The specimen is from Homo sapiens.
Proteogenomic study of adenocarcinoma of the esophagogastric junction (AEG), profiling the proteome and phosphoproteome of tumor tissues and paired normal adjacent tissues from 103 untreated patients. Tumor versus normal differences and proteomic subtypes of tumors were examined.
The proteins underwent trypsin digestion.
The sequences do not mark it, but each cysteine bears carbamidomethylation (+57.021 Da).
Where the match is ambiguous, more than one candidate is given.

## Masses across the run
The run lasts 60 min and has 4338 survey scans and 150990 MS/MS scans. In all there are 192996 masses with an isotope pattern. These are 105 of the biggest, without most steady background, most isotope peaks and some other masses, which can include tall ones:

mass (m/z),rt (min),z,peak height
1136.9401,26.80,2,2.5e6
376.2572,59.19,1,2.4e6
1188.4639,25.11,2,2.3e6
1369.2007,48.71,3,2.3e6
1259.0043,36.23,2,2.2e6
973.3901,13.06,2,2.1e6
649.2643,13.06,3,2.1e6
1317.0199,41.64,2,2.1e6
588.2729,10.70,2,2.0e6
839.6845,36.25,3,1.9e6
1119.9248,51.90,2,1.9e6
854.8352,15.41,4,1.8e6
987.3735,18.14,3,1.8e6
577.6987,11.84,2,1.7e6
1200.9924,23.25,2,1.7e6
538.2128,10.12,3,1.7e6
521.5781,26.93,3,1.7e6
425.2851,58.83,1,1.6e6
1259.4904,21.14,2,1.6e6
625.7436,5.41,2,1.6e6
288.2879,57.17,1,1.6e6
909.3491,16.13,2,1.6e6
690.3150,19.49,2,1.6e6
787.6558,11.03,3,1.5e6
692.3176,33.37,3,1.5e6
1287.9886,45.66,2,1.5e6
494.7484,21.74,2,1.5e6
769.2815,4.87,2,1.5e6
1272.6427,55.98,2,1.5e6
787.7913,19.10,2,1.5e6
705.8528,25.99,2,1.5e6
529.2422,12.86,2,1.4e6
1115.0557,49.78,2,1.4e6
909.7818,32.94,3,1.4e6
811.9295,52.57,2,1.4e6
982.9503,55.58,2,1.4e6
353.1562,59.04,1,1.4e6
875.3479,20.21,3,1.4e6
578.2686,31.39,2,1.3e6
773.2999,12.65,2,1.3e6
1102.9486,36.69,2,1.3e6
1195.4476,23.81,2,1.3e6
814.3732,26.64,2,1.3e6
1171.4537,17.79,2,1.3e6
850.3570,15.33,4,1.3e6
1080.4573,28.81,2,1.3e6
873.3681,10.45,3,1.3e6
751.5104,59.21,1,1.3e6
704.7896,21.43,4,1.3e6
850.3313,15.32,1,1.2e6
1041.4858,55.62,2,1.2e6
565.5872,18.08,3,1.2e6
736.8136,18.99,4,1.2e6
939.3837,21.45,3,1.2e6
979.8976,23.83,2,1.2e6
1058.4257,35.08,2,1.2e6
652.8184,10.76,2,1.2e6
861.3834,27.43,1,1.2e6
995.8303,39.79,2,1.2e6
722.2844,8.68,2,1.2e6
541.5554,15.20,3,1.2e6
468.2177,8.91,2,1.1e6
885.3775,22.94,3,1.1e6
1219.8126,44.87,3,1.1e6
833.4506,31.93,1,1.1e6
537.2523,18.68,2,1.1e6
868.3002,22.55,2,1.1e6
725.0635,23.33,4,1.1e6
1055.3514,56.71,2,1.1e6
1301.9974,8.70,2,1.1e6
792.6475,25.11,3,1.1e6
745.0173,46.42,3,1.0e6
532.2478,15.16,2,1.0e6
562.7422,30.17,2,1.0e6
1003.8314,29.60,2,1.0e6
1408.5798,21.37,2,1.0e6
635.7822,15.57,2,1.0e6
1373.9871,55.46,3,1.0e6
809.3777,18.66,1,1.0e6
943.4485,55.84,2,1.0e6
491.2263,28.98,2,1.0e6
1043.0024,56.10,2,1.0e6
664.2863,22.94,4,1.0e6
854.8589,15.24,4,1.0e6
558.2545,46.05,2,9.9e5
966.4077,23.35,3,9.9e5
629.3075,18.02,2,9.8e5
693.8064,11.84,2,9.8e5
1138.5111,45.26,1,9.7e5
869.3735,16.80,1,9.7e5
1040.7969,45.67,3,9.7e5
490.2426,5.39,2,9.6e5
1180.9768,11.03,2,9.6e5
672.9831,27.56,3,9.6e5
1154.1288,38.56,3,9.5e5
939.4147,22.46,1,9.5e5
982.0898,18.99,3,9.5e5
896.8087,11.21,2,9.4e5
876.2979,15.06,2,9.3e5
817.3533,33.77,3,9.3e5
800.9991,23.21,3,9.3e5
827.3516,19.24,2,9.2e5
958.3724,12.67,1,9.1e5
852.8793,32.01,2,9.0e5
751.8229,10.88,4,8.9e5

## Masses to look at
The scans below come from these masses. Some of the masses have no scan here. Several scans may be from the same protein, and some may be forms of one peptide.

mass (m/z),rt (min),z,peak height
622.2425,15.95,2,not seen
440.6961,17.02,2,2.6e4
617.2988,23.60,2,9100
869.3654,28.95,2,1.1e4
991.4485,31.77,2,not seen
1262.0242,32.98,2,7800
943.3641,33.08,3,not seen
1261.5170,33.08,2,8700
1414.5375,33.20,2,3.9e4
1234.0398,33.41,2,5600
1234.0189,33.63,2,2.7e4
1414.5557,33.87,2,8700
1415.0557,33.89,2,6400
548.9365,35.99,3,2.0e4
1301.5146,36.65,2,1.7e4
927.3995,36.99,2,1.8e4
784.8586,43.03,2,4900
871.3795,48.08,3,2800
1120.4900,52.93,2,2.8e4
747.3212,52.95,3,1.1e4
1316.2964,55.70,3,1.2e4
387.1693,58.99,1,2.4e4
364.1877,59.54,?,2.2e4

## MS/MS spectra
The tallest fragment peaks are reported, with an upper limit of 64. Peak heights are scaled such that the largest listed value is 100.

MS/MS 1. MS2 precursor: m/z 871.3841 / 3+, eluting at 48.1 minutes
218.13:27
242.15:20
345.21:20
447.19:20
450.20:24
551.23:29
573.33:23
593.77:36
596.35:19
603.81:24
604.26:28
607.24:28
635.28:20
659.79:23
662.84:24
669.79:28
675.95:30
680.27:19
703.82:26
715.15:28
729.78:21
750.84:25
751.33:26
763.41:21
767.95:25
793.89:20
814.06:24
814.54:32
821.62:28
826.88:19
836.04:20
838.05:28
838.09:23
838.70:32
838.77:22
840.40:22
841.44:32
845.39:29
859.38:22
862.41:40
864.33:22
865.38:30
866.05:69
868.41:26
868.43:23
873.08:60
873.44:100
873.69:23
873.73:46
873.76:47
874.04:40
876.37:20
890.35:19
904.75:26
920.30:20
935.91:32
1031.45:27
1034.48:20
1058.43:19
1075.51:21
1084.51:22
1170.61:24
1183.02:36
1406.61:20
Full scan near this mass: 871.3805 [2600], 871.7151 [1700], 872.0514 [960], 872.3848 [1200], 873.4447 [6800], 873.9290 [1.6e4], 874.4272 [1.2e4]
Plausible peptides:
#1 ESRSHESLLS[Phospho]PCSTVECLDLGR (confidence 20%)
#2 ESRS[Phospho]HESLLSPCSTVECLDLGR (confidence 15%)
#3 ES[Phospho]RSHESLLSPCSTVECLDLGR (confidence 10%)
#4 ESRSHES[Phospho]LLSPCSTVECLDLGR (confidence 10%)
Assigned peaks (best match):
862.41: y7
865.38: p-H2O+++
845.39: y7-NH3
703.82: y12++
573.33: y5
826.88: b15-H3PO4++

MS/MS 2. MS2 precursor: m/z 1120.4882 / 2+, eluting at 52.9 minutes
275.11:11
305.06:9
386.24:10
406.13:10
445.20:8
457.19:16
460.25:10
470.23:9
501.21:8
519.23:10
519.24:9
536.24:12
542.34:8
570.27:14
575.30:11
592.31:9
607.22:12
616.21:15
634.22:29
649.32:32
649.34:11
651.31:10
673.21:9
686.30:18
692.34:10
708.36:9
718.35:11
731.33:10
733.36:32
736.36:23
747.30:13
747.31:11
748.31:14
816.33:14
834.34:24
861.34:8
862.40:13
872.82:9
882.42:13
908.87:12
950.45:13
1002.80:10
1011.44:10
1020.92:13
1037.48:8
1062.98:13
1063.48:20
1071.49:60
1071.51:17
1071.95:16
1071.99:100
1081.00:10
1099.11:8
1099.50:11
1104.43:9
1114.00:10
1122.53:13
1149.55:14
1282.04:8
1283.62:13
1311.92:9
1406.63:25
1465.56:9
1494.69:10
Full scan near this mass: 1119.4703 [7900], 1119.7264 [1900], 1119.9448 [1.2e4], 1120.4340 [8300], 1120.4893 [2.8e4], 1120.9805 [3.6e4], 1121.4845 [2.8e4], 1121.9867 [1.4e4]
Plausible peptides:
#1 S[Phospho]HESLLSPCSTVECLDLGR (confidence 85%)
Assigned peaks:
649.32: b6-H3PO4
733.36: y6
634.22: b5
1406.63: y12
834.34: b7
736.36: b7-H3PO4
1071.51: p-H3PO4++
616.21: b5-H2O
816.33: b7-H2O
1149.55: y10
862.40: y7
536.24: b5-H3PO4
747.31: b6
460.25: y4
305.06: b2

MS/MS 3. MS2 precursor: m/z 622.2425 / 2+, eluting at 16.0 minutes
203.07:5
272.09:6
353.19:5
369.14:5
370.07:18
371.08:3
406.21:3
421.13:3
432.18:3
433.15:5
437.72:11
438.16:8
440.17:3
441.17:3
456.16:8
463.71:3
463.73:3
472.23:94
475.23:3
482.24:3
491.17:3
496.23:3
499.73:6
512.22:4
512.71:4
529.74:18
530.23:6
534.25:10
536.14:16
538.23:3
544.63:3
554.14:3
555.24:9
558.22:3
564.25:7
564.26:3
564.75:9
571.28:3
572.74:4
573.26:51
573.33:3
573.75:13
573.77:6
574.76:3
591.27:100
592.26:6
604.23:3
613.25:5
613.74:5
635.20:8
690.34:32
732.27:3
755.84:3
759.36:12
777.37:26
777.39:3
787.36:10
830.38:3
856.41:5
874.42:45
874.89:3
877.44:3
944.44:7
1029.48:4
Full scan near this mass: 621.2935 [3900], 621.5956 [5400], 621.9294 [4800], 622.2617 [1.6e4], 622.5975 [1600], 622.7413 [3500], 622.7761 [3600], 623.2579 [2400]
Plausible peptides:
#1 SDS[Phospho]PSVGETER (confidence 99%)
Assigned peaks:
591.27: y5
472.23: y9-H3PO4++
573.26: p-H3PO4++
874.42: y8
690.34: y6
777.37: y7
529.74: y10-H3PO4++
370.07: b3
536.14: b5-H2O
759.36: y7-H2O
437.72: y8++
534.25: y4
555.24: b6-H3PO4
635.20: b6-H2O
456.16: b5-H3PO4
272.09: b3-H3PO4
613.25: p-H2O++
369.14: b4-H3PO4
856.41: y8-H2O
613.74: p-NH3++
203.07: b2
512.71: y9-NH3++
554.14: b5

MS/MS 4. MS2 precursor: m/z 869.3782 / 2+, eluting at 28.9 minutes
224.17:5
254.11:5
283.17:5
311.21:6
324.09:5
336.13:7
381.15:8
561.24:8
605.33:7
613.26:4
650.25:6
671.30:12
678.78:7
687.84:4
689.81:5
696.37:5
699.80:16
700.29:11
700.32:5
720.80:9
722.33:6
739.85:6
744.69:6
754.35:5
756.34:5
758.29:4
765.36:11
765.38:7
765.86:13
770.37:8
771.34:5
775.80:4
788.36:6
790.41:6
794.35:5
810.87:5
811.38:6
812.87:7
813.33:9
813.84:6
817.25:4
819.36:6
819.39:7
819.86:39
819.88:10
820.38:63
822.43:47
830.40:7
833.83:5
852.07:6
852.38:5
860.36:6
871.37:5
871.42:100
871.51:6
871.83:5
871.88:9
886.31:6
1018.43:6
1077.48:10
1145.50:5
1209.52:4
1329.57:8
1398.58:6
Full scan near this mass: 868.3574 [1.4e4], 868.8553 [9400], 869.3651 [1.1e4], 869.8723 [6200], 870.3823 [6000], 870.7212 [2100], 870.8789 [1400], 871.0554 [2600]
Plausible peptides:
#1 LKS[Phospho]PSQDNTDSYFR (confidence 90%)
Assigned peaks:
820.38: p-H3PO4++
699.80: y12-H3PO4++
1329.57: y11
860.36: p-H2O++
311.21: b3-H3PO4
788.36: y6
1398.58: b12-H2O
224.17: b2-H2O
1145.50: y9
771.34: y6-NH3

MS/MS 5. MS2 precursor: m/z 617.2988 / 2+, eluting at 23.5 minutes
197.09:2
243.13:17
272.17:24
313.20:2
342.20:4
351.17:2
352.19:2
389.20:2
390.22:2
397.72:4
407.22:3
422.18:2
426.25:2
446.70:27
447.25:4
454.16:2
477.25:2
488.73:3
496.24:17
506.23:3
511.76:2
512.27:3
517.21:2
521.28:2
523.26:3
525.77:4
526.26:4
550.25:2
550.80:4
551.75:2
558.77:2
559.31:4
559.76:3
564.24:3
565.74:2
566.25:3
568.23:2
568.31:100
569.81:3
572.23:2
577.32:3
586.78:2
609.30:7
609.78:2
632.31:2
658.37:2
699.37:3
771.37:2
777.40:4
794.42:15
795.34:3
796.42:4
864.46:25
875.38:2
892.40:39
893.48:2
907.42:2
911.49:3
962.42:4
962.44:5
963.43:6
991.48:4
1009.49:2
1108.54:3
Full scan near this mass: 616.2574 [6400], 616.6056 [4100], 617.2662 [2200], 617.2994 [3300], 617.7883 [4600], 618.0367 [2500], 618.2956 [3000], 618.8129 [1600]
Plausible peptides:
#1 LEVPAERS[Phospho]PR (confidence 99%)
Assigned peaks:
568.31: p-H3PO4++
892.40: y7
446.70: y7++
864.46: b8-H3PO4
272.17: y2
496.24: y8++
243.13: b2
794.42: y7-H3PO4
962.44: b8
991.48: y8
447.25: y8-H3PO4++
342.20: b3
397.72: y7-H3PO4++
795.34: y6
875.38: y7-NH3
511.76: y9-H3PO4++
551.75: y9-H2O++
893.48: y8-H3PO4

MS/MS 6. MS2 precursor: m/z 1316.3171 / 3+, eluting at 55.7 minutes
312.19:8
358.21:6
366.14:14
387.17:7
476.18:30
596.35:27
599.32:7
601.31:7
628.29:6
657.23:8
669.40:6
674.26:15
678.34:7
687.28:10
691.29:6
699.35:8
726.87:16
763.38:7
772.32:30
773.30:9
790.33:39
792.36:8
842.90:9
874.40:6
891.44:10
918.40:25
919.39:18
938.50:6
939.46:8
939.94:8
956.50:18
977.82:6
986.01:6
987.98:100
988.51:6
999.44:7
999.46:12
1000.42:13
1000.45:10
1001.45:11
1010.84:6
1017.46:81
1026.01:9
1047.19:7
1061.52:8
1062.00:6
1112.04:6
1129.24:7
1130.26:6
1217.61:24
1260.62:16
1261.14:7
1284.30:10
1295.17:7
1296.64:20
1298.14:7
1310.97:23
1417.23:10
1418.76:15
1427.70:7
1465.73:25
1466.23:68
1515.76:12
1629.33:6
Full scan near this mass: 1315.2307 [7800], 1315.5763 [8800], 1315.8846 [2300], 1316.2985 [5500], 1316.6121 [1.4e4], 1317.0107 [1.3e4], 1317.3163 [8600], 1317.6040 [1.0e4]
Plausible peptides:
#1 GSMEASQVQVPLEASPITFPPPCAPERPPIS[Phospho]PVPGAR (confidence 90%)
Assigned peaks:
987.98: y18++
1017.46: b10
1466.23: y27++ 13C
790.33: b8
476.18: b5
772.32: b8-H2O
596.35: y6
1465.73: y27++
918.40: b9
1260.62: y23++
726.87: y13++
674.26: b7-NH3
999.46: b10-H2O
1001.45: b10-NH3 13C
1000.45: b10-NH3
773.30: b8-NH3
939.46: y17++
312.19: internal-PIT
1061.52: y19++
1427.70: b14
678.34: y12++
1112.04: y20++

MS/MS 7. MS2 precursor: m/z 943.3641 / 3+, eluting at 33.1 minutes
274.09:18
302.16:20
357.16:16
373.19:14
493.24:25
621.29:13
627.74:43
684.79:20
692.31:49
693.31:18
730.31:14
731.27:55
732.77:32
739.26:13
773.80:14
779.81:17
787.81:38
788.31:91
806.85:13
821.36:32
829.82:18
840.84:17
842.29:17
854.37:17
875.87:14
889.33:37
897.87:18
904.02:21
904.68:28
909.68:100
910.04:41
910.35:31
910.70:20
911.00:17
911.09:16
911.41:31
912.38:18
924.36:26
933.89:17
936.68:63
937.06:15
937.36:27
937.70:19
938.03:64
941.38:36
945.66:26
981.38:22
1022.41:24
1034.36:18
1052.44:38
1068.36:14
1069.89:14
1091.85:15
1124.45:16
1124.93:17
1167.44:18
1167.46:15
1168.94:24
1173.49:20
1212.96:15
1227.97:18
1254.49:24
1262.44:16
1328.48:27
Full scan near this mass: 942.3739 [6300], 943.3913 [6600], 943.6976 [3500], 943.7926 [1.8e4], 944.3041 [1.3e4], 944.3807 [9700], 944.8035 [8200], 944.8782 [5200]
Plausible peptides:
#1 CTLPEHES[Phospho]PSQDISDACEAESTER (confidence 50%)
#2 CT[Phospho]LPEHESPSQDISDACEAESTER (confidence 40%)
Assigned peaks (best match):
731.27: b12++
692.31: y6
627.74: y11++
1052.44: y9
787.81: b13++
821.36: y7
1328.48: b11-H2O
937.36: p-H2O+++
924.36: b16++
1254.49: y11
1168.94: b20++
981.38: y8
910.70: p-H3PO4+++
937.70: p-NH3+++
1034.36: b8
897.87: y16++
840.84: y15-NH3++
357.16: b3-H2O
1167.46: y10
621.29: y5

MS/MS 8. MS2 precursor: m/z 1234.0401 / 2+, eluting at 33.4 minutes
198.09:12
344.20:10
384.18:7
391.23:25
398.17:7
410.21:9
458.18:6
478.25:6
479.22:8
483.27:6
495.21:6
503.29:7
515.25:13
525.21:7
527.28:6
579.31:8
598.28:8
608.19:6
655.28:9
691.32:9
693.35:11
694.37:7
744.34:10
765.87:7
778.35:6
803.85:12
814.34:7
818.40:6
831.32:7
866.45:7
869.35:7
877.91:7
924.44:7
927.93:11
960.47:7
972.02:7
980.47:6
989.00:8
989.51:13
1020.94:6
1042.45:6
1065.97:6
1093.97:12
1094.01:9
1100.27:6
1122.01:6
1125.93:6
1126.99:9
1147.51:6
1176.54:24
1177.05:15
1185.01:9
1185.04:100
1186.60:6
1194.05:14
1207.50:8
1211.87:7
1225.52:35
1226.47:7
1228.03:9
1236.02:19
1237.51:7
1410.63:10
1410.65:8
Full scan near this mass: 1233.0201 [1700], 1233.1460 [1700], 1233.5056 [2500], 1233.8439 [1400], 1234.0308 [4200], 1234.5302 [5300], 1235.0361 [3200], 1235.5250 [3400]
Plausible peptides:
#1 S[Phospho]ISGTSTSEKPNSMDTANTSPFK (confidence 75%)
#2 SISGTS[Phospho]TSEKPNSMDTANTSPFK (confidence 5%)
Assigned peaks (best match):
1185.04: p-H3PO4++
1225.52: p-NH3++
391.23: y3
515.25: b6-H3PO4
927.93: y17++
693.35: y6
1094.01: y21++
579.31: y5
960.47: b10-H3PO4
980.47: y9

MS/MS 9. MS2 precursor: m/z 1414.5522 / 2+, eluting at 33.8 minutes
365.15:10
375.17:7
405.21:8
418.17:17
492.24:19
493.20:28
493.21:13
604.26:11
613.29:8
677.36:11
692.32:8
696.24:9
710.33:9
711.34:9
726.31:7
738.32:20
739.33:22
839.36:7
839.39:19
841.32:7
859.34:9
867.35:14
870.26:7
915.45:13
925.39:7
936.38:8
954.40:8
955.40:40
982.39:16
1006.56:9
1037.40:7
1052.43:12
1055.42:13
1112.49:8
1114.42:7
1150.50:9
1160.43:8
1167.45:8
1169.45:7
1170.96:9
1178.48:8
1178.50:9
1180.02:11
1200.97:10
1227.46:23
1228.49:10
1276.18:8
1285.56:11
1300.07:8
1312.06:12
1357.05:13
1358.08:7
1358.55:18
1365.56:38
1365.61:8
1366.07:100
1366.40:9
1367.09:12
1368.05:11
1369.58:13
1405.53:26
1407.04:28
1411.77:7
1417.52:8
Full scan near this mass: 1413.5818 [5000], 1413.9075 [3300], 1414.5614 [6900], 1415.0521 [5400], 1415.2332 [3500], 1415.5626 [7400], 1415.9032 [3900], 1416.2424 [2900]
Plausible peptides:
#1 CTLPEHESPSQDIS[Phospho]DACEAESTER (confidence 45%)
#2 CTLPEHESPS[Phospho]QDISDACEAESTER (confidence 35%)
#3 CTLPEHES[Phospho]PSQDISDACEAESTER (confidence 15%)
Assigned peaks (best match):
1366.07: p-H3PO4++ 13C
955.40: b17-H3PO4++
1365.56: p-H3PO4++
493.20: internal-PEHE
1405.53: p-H2O++
1227.46: y21++
739.33: b13-NH3++
738.32: b6
492.24: y4
867.35: b7
1055.42: b19-H3PO4++
1052.43: y9
1285.56: y23-H3PO4++
604.26: y5-NH3
1167.45: y10
692.32: y6
1178.48: y21-H3PO4++
954.40: b8
405.21: y3
936.38: b8-H2O
1160.43: b20-NH3++
1114.42: y19++
375.17: b3
1037.40: y18-NH3++

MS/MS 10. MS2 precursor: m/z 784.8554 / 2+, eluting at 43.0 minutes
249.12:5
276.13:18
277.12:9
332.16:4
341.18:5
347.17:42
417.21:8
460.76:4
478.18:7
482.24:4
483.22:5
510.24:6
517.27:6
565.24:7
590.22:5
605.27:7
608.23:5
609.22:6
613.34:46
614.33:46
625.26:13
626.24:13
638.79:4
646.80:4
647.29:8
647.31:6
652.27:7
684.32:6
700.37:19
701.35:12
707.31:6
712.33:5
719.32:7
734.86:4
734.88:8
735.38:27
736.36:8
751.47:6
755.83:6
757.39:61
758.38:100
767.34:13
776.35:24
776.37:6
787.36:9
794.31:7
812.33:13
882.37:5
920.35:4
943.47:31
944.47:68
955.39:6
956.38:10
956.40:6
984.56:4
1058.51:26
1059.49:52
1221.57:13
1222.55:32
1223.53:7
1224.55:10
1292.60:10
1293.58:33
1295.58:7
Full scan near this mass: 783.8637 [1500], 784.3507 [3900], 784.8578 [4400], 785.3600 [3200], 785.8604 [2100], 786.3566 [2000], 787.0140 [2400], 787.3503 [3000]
Plausible peptides:
#1 FQAYDWGSPVQN[Deamidated]R (confidence 65%)
#2 FQAYDWGSPVQ[Deamidated]NR (confidence 20%)
Assigned peaks (best match):
758.38: y7
944.47: y8
1059.49: y9
614.33: y5
347.17: b3
1293.58: y11
1222.55: y10
776.35: p-NH3++
276.13: b2
625.26: b5
701.35: y6
647.29: y11++
794.31: b6-NH3
955.39: b8
510.24: b4
517.27: y4
341.18: internal-GSPV
608.23: b5-NH3
482.24: a4
638.79: y11-NH3++

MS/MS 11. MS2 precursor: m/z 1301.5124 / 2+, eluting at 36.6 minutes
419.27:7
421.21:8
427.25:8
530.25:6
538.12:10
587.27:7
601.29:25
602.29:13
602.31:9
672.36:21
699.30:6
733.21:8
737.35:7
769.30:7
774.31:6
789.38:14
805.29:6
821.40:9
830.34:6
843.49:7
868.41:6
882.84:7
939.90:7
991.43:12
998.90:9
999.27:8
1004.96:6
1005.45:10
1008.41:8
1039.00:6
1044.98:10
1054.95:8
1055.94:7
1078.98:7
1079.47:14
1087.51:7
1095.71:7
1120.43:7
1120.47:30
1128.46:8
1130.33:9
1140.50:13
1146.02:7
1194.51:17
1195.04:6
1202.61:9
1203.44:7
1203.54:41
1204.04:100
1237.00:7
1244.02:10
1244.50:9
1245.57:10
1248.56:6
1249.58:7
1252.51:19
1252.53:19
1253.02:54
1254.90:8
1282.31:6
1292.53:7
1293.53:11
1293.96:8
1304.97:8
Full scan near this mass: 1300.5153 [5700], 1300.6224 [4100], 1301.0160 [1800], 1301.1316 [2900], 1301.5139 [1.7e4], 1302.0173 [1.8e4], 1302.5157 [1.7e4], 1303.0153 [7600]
Plausible peptides:
#1 S[Phospho]YLEGSS[Phospho]DNQLKDSESTPVDDR (confidence 35%)
#2 S[Phospho]YLEGS[Phospho]SDNQLKDSESTPVDDR (confidence 30%)
#3 S[Phospho]Y[Phospho]LEGSSDNQLKDSESTPVDDR (confidence 10%)
#4 SYLEGS[Phospho]S[Phospho]DNQLKDSESTPVDDR (confidence 5%)
Assigned peaks (best match):
1120.47: y10
601.29: y5
1252.53: p-H3PO4++
789.38: y7
1005.45: y9
999.27: b8
1248.56: y11

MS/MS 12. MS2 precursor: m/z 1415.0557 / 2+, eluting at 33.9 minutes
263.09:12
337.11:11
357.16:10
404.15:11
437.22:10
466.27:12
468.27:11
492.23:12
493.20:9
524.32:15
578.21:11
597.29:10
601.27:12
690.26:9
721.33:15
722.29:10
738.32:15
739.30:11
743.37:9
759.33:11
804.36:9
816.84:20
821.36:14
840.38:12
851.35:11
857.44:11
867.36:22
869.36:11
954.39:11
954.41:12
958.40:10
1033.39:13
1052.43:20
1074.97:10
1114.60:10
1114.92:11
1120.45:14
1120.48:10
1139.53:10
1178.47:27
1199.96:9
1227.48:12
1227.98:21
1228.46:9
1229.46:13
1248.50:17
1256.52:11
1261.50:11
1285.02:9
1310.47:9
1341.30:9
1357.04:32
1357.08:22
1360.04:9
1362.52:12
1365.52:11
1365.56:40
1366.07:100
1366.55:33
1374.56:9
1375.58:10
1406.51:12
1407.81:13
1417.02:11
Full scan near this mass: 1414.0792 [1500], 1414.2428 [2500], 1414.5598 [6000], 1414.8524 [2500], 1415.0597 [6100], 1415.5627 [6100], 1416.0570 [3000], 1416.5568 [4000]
Plausible peptides:
#1 CTLPEHESPS[Phospho]QDISDACEAESTER at M+1 (confidence 45%)
#2 CTLPEHESPSQDIS[Phospho]DACEAESTER at M+1 (confidence 25%)
#3 CTLPEHES[Phospho]PSQDISDACEAESTER at M+1 (confidence 15%)
Assigned peaks (best match):
1366.07: p-H3PO4++ 13C
1365.56: p-H3PO4++
1178.47: y21-H3PO4++
867.36: b7
1227.98: y21++ 13C
1052.43: y9
738.32: b6
821.36: y7
1227.48: y21++
492.23: y4
601.27: b5
954.39: b8
1120.48: b10-H3PO4
357.16: b3-H2O
493.20: internal-PEHE

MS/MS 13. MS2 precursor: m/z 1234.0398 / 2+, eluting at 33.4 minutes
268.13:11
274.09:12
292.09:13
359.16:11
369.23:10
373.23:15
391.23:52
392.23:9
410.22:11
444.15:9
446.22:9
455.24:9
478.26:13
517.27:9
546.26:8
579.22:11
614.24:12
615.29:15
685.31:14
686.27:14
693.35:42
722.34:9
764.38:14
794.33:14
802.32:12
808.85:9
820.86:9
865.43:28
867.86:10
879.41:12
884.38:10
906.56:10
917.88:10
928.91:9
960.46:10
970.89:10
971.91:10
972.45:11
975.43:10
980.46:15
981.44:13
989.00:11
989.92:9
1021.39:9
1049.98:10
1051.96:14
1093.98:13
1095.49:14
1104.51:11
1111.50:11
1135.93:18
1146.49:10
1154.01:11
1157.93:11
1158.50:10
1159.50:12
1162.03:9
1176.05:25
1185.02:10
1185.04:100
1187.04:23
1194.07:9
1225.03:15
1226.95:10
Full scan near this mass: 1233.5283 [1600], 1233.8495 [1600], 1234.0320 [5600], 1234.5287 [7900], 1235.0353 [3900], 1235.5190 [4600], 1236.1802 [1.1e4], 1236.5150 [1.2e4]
Plausible peptides:
#1 S[Phospho]ISGTSTSEKPNSMDTANTSPFK (confidence 45%)
#2 SISGTSTSEKPNS[Phospho]MDTANTSPFK (confidence 10%)
#3 SISGTS[Phospho]TSEKPNSMDTANTSPFK (confidence 10%)
#4 SISGTSTS[Phospho]EKPNSMDTANTSPFK (confidence 10%)
Assigned peaks (best match):
1185.04: p-H3PO4++
391.23: y3
693.35: y6
865.43: y8
980.46: y9
1225.03: p-H2O++
764.38: y7
478.26: y4
1093.98: y21++
1111.50: y10
960.46: b10-H3PO4
989.92: b20-H3PO4++
446.22: internal-TSEK

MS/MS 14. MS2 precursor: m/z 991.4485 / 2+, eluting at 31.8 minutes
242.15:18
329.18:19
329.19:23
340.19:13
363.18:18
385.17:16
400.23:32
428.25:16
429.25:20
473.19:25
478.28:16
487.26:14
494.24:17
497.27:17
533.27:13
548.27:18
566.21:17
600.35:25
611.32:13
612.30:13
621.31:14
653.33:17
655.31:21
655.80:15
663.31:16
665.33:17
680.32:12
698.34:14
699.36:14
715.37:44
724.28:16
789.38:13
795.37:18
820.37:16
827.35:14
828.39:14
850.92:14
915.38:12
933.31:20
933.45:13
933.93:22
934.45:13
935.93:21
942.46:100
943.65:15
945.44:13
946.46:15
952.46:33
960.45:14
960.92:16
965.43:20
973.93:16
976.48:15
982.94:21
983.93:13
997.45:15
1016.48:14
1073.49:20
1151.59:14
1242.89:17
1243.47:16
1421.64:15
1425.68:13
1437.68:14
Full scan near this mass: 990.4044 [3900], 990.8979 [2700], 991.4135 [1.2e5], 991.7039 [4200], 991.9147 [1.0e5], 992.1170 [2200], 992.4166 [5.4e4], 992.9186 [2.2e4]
Plausible peptides:
#1 KALDS[Phospho]NSLENDDLSAPGR (confidence 65%)
#2 KALDSNS[Phospho]LENDDLSAPGR (confidence 35%)
Assigned peaks (best match):
942.46: p-H3PO4++
715.37: y7
400.23: y4
600.35: y6
329.19: y3
982.94: p-NH3++
1073.49: y10
497.27: b5-H3PO4
428.25: b4
487.26: y5
698.34: b7-H3PO4
827.35: b15++
611.32: b6-H3PO4

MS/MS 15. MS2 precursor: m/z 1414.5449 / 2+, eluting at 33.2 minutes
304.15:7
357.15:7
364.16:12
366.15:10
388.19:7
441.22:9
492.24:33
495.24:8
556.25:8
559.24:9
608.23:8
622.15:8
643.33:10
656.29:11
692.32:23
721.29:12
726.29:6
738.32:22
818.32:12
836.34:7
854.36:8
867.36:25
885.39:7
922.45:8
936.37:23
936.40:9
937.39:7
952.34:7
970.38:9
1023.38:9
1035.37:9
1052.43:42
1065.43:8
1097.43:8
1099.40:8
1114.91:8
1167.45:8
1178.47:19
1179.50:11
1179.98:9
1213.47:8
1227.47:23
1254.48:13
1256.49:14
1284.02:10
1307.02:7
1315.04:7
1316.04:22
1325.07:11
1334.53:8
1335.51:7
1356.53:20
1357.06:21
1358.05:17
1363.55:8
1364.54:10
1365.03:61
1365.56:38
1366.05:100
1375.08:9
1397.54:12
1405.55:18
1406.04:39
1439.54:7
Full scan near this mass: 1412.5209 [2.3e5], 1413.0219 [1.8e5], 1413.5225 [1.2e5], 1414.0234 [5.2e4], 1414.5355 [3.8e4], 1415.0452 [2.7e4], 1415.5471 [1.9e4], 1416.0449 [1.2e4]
Plausible peptides:
#1 CTLPEHES[Phospho]PSQDISDACEAESTER (confidence 80%)
#2 CTLPEHESPS[Phospho]QDISDACEAESTER (confidence 20%)
Assigned peaks (best match):
1052.43: y9
1406.04: p-NH3++
1365.56: p-H3PO4++
492.24: y4
867.36: b7
692.32: y6
1227.47: y21++
738.32: b6
1178.47: y21-H3PO4++
1405.55: p-H2O++
1254.48: y11
364.16: internal-PEH
1364.54: b12-H3PO4 13C
1284.02: y22++
1363.55: b12-H3PO4
1334.53: y23++
1167.45: y10
1065.43: y19-H3PO4++
357.15: b3-H2O

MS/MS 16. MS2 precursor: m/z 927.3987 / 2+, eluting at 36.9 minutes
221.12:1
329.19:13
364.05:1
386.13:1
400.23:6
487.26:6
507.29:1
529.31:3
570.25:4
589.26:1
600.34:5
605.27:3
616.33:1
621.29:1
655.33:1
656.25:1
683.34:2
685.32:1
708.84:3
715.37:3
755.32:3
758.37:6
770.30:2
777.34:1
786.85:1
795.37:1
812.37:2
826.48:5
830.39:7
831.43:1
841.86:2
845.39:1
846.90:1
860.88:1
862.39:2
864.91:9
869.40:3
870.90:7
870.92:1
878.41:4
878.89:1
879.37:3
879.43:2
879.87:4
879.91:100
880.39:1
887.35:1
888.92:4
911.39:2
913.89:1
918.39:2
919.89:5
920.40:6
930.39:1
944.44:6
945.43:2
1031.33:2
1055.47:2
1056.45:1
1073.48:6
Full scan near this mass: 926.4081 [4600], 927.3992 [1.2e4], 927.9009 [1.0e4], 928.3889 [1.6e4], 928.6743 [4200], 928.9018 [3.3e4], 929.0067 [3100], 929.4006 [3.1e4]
Plausible peptides:
#1 ALDSNS[Phospho]LENDDLSAPGR (confidence 80%)
#2 ALDS[Phospho]NSLENDDLSAPGR (confidence 20%)
Assigned peaks (best match):
329.19: y3
830.39: y8
400.23: y4
944.44: y9
1073.48: y10
487.26: y5
600.34: y6
570.25: b6-H3PO4
878.41: p-H3PO4++
715.37: y7
1055.47: y10-H2O
683.34: b7-H3PO4
812.37: b8-H3PO4
918.39: p-H2O++
685.32: y13-H3PO4++
1056.45: y10-NH3

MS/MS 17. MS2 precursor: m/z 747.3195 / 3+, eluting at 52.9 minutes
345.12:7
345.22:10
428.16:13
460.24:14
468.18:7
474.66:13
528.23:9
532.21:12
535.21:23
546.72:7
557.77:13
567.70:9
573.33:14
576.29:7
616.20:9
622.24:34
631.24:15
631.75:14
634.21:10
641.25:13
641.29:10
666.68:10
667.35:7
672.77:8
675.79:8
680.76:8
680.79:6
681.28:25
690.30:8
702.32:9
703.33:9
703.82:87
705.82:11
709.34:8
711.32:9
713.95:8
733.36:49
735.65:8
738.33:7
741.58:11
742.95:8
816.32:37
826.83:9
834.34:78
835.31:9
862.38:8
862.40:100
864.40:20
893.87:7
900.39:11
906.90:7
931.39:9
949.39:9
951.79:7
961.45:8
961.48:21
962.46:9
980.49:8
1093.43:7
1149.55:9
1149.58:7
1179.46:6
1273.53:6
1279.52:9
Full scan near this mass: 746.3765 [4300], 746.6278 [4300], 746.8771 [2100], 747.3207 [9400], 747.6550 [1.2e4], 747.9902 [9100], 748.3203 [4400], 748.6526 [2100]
Plausible peptides:
#1 S[Phospho]HESLLSPCSTVECLDLGR (confidence 40%)
#2 SHESLLS[Phospho]PCSTVECLDLGR (confidence 35%)
#3 SHES[Phospho]LLSPCSTVECLDLGR (confidence 20%)
Assigned peaks (best match):
862.40: y7
703.82: y12++
834.34: b7
733.36: y6
816.32: b7-H2O
961.48: y8
460.24: y4
573.33: y5
634.21: b5
345.22: y3
616.20: b5-H2O
1149.55: y10
931.39: b8
1279.52: b11
738.33: y13-H2O++
680.79: b12-H2O++

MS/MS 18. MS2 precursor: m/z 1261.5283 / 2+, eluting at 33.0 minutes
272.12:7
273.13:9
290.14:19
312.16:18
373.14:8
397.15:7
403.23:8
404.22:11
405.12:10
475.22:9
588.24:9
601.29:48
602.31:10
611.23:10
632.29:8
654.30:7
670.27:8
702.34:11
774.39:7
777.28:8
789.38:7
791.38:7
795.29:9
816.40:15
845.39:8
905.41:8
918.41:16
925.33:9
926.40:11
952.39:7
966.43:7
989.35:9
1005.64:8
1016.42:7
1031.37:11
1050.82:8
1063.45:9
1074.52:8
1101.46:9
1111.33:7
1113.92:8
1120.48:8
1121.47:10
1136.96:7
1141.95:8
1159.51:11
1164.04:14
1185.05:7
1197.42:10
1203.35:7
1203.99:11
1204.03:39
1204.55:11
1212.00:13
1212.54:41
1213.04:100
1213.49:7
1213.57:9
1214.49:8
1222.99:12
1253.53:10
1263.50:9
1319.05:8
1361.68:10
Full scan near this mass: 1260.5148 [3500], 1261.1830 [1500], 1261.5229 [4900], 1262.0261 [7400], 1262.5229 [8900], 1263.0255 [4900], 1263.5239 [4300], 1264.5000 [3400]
Plausible peptides:
#1 S[Phospho]YLEGSSDNQLKDSESTPVDDR (confidence 55%)
#2 SYLEGSS[Phospho]DNQLKDSESTPVDDR (confidence 20%)
#3 SYLEGS[Phospho]SDNQLKDSESTPVDDR (confidence 10%)
Assigned peaks (best match):
1213.04: p-H3PO4++ 13C
601.29: y5
1212.54: p-H3PO4++
290.14: y2
312.16: internal-PVD
918.41: y8
702.34: y6
1361.68: y12
1063.45: b10-H3PO4
475.22: b4-H3PO4
1120.48: y10
952.39: b17-H2O++
966.43: y18-H2O++
789.38: y7

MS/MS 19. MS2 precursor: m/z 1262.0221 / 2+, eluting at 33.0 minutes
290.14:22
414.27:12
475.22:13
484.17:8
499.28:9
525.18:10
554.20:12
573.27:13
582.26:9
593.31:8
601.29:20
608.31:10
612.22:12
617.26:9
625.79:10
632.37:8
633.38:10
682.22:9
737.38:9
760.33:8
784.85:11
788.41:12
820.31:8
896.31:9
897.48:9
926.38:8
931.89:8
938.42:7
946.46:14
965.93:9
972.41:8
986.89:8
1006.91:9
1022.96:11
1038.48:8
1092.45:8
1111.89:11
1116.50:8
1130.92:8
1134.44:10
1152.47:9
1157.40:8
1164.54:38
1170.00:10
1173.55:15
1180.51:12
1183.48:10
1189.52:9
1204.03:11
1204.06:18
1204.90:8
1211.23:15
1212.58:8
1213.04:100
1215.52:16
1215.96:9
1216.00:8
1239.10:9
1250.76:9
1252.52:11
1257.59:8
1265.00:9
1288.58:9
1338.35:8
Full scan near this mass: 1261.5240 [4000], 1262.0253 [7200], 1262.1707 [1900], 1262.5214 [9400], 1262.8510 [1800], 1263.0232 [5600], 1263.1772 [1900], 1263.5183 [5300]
Plausible peptides:
#1 S[Phospho]YLEGSSDNQLKDSESTPVDDR at M+1 (confidence 30%)
#2 S[Phospho]YLEGSSDN[Deamidated]QLKDSESTPVDDR (confidence 10%)
#3 SYLEGSSDNQLKDS[Phospho]ESTPVDDR at M+1 (confidence 5%)
Assigned peaks (best match):
290.14: y2
601.29: y5
475.22: b4-H3PO4
1252.52: p-H2O++
938.42: y17-NH3++

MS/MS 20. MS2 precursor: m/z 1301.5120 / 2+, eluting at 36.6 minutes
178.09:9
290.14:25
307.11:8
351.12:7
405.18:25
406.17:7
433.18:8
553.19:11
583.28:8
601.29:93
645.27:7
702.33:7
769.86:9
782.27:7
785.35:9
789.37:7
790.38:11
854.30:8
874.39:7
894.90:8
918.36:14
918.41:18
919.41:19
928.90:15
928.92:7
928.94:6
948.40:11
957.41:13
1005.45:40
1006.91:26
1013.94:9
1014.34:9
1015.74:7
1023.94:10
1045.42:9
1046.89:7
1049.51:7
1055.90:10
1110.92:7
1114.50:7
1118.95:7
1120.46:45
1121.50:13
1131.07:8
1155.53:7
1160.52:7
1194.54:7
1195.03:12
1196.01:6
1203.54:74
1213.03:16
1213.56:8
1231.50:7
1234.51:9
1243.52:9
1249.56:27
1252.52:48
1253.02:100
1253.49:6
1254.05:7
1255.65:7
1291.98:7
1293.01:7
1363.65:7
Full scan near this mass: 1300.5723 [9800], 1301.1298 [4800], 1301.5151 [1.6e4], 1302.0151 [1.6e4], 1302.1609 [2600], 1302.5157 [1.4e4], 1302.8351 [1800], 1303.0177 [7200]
Plausible peptides:
#1 S[Phospho]YLEGSS[Phospho]DNQLKDSESTPVDDR (confidence 45%)
#2 S[Phospho]YLEGS[Phospho]SDNQLKDSESTPVDDR (confidence 20%)
#3 S[Phospho]Y[Phospho]LEGSSDNQLKDSESTPVDDR (confidence 10%)
#4 SYLEGS[Phospho]S[Phospho]DNQLKDSESTPVDDR (confidence 5%)
Assigned peaks (best match):
1253.02: p-H3PO4++ 13C
601.29: y5
1252.52: p-H3PO4++
1120.46: y10
1005.45: y9
1006.91: y18-NH3++
405.18: y3
290.14: y2
919.41: y8 13C
918.41: y8
583.28: y5-H2O
702.33: y6
1293.01: p-NH3++
789.37: y7

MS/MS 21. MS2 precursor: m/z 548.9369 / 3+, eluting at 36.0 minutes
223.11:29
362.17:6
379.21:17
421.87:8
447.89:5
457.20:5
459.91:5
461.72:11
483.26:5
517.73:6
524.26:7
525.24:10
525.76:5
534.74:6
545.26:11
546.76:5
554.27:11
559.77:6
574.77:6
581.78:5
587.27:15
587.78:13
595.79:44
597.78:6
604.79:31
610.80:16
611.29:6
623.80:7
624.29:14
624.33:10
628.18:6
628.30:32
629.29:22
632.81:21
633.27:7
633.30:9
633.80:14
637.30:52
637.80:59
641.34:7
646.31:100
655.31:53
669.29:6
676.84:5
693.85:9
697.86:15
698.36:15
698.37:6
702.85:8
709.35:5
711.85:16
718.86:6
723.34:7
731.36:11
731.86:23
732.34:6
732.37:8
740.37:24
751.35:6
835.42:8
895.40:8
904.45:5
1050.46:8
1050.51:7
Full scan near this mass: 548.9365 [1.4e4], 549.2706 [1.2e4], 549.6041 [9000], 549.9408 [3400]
Plausible peptides:
#1 QLHYVGHSQGTTIGF (confidence 99%)
Assigned peaks:
646.31: b12-H2O++
655.31: b12++
595.79: b11-H2O++
604.79: b11++
223.11: y2
740.37: b14++
731.86: b14-NH3++
379.21: b3
711.85: b13++
698.36: b6
633.80: y12++
461.72: b8++
545.26: b10-H2O++
731.36: b14-H2O++
554.27: b10++
525.24: b4-NH3
702.85: b13-H2O++
835.42: b7
524.26: b4-H2O
1050.51: b9
641.34: b5
525.76: b9++
904.45: b8-H2O

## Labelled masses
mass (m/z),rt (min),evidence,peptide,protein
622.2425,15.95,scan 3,SDS[Phospho]PSVGETER,PAPOLG
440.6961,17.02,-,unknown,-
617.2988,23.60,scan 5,LEVPAERS[Phospho]PR,a variant or close relative of RASAL2
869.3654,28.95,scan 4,LKS[Phospho]PSQDNTDSYFR,RASAL2
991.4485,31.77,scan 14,KALDS[Phospho]NSLENDDLSAPGR (site uncertain),LRRFIP1
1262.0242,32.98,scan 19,S[Phospho]YLEGSSDNQLKDSESTPVDDR at M+1 (only a guess),"DDX20, if the peptide is right"
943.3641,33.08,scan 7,CTLPEHES[Phospho]PSQDISDACEAESTER (site uncertain),LRRFIP1
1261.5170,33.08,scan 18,S[Phospho]YLEGSSDNQLKDSESTPVDDR (site uncertain),DDX20
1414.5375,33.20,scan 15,CTLPEHES[Phospho]PSQDISDACEAESTER (site uncertain),LRRFIP1
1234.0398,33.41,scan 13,S[Phospho]ISGTSTSEKPNSMDTANTSPFK (only a guess),"RASAL2, if the peptide is right"
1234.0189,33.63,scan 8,S[Phospho]ISGTSTSEKPNSMDTANTSPFK (uncertain),"RASAL2, if the peptide is right"
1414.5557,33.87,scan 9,CTLPEHESPSQDIS[Phospho]DACEAESTER (site uncertain),LRRFIP1
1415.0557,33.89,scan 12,CTLPEHESPS[Phospho]QDISDACEAESTER at M+1 (site uncertain),LRRFIP1
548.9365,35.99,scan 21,QLHYVGHSQGTTIGF,LIPF
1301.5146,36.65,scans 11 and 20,S[Phospho]YLEGSS[Phospho]DNQLKDSESTPVDDR (site uncertain),DDX20
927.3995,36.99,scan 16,ALDSNS[Phospho]LENDDLSAPGR (site uncertain),LRRFIP1
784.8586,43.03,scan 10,FQAYDWGSPVQN[Deamidated]R (site uncertain),LIPF
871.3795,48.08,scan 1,ESRSHESLLS[Phospho]PCSTVECLDLGR (only a guess),"RASAL2, if the peptide is right"
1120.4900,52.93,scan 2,S[Phospho]HESLLSPCSTVECLDLGR,RASAL2
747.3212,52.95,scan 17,S[Phospho]HESLLSPCSTVECLDLGR (site uncertain),RASAL2
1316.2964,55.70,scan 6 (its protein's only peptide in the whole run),GSMEASQVQVPLEASPITFPPPCAPERPPIS[Phospho]PVPGAR,PML (or a close relative) (rests on one peptide)
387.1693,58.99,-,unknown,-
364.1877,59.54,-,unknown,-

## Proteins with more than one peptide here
- Scans 2, 4, 5 and 17: 3 peptides of Ras GTPase-activating protein nGAP (RASAL2, Q9UJF2) or of its close relatives. Scans 1, 8 and 13 may belong here too.
- Scans 7, 9, 12, 14, 15 and 16: 3 peptides of Leucine-rich repeat flightless-interacting protein 1 (LRRFIP1, Q32MZ4). These scans cover residues 726-749 and 762-779 of its 808 residues.
- Scans 10 and 21: 2 peptides of Gastric triacylglycerol lipase (LIPF, P07098). These scans cover residues 165-179 and 303-315 of its 398 residues.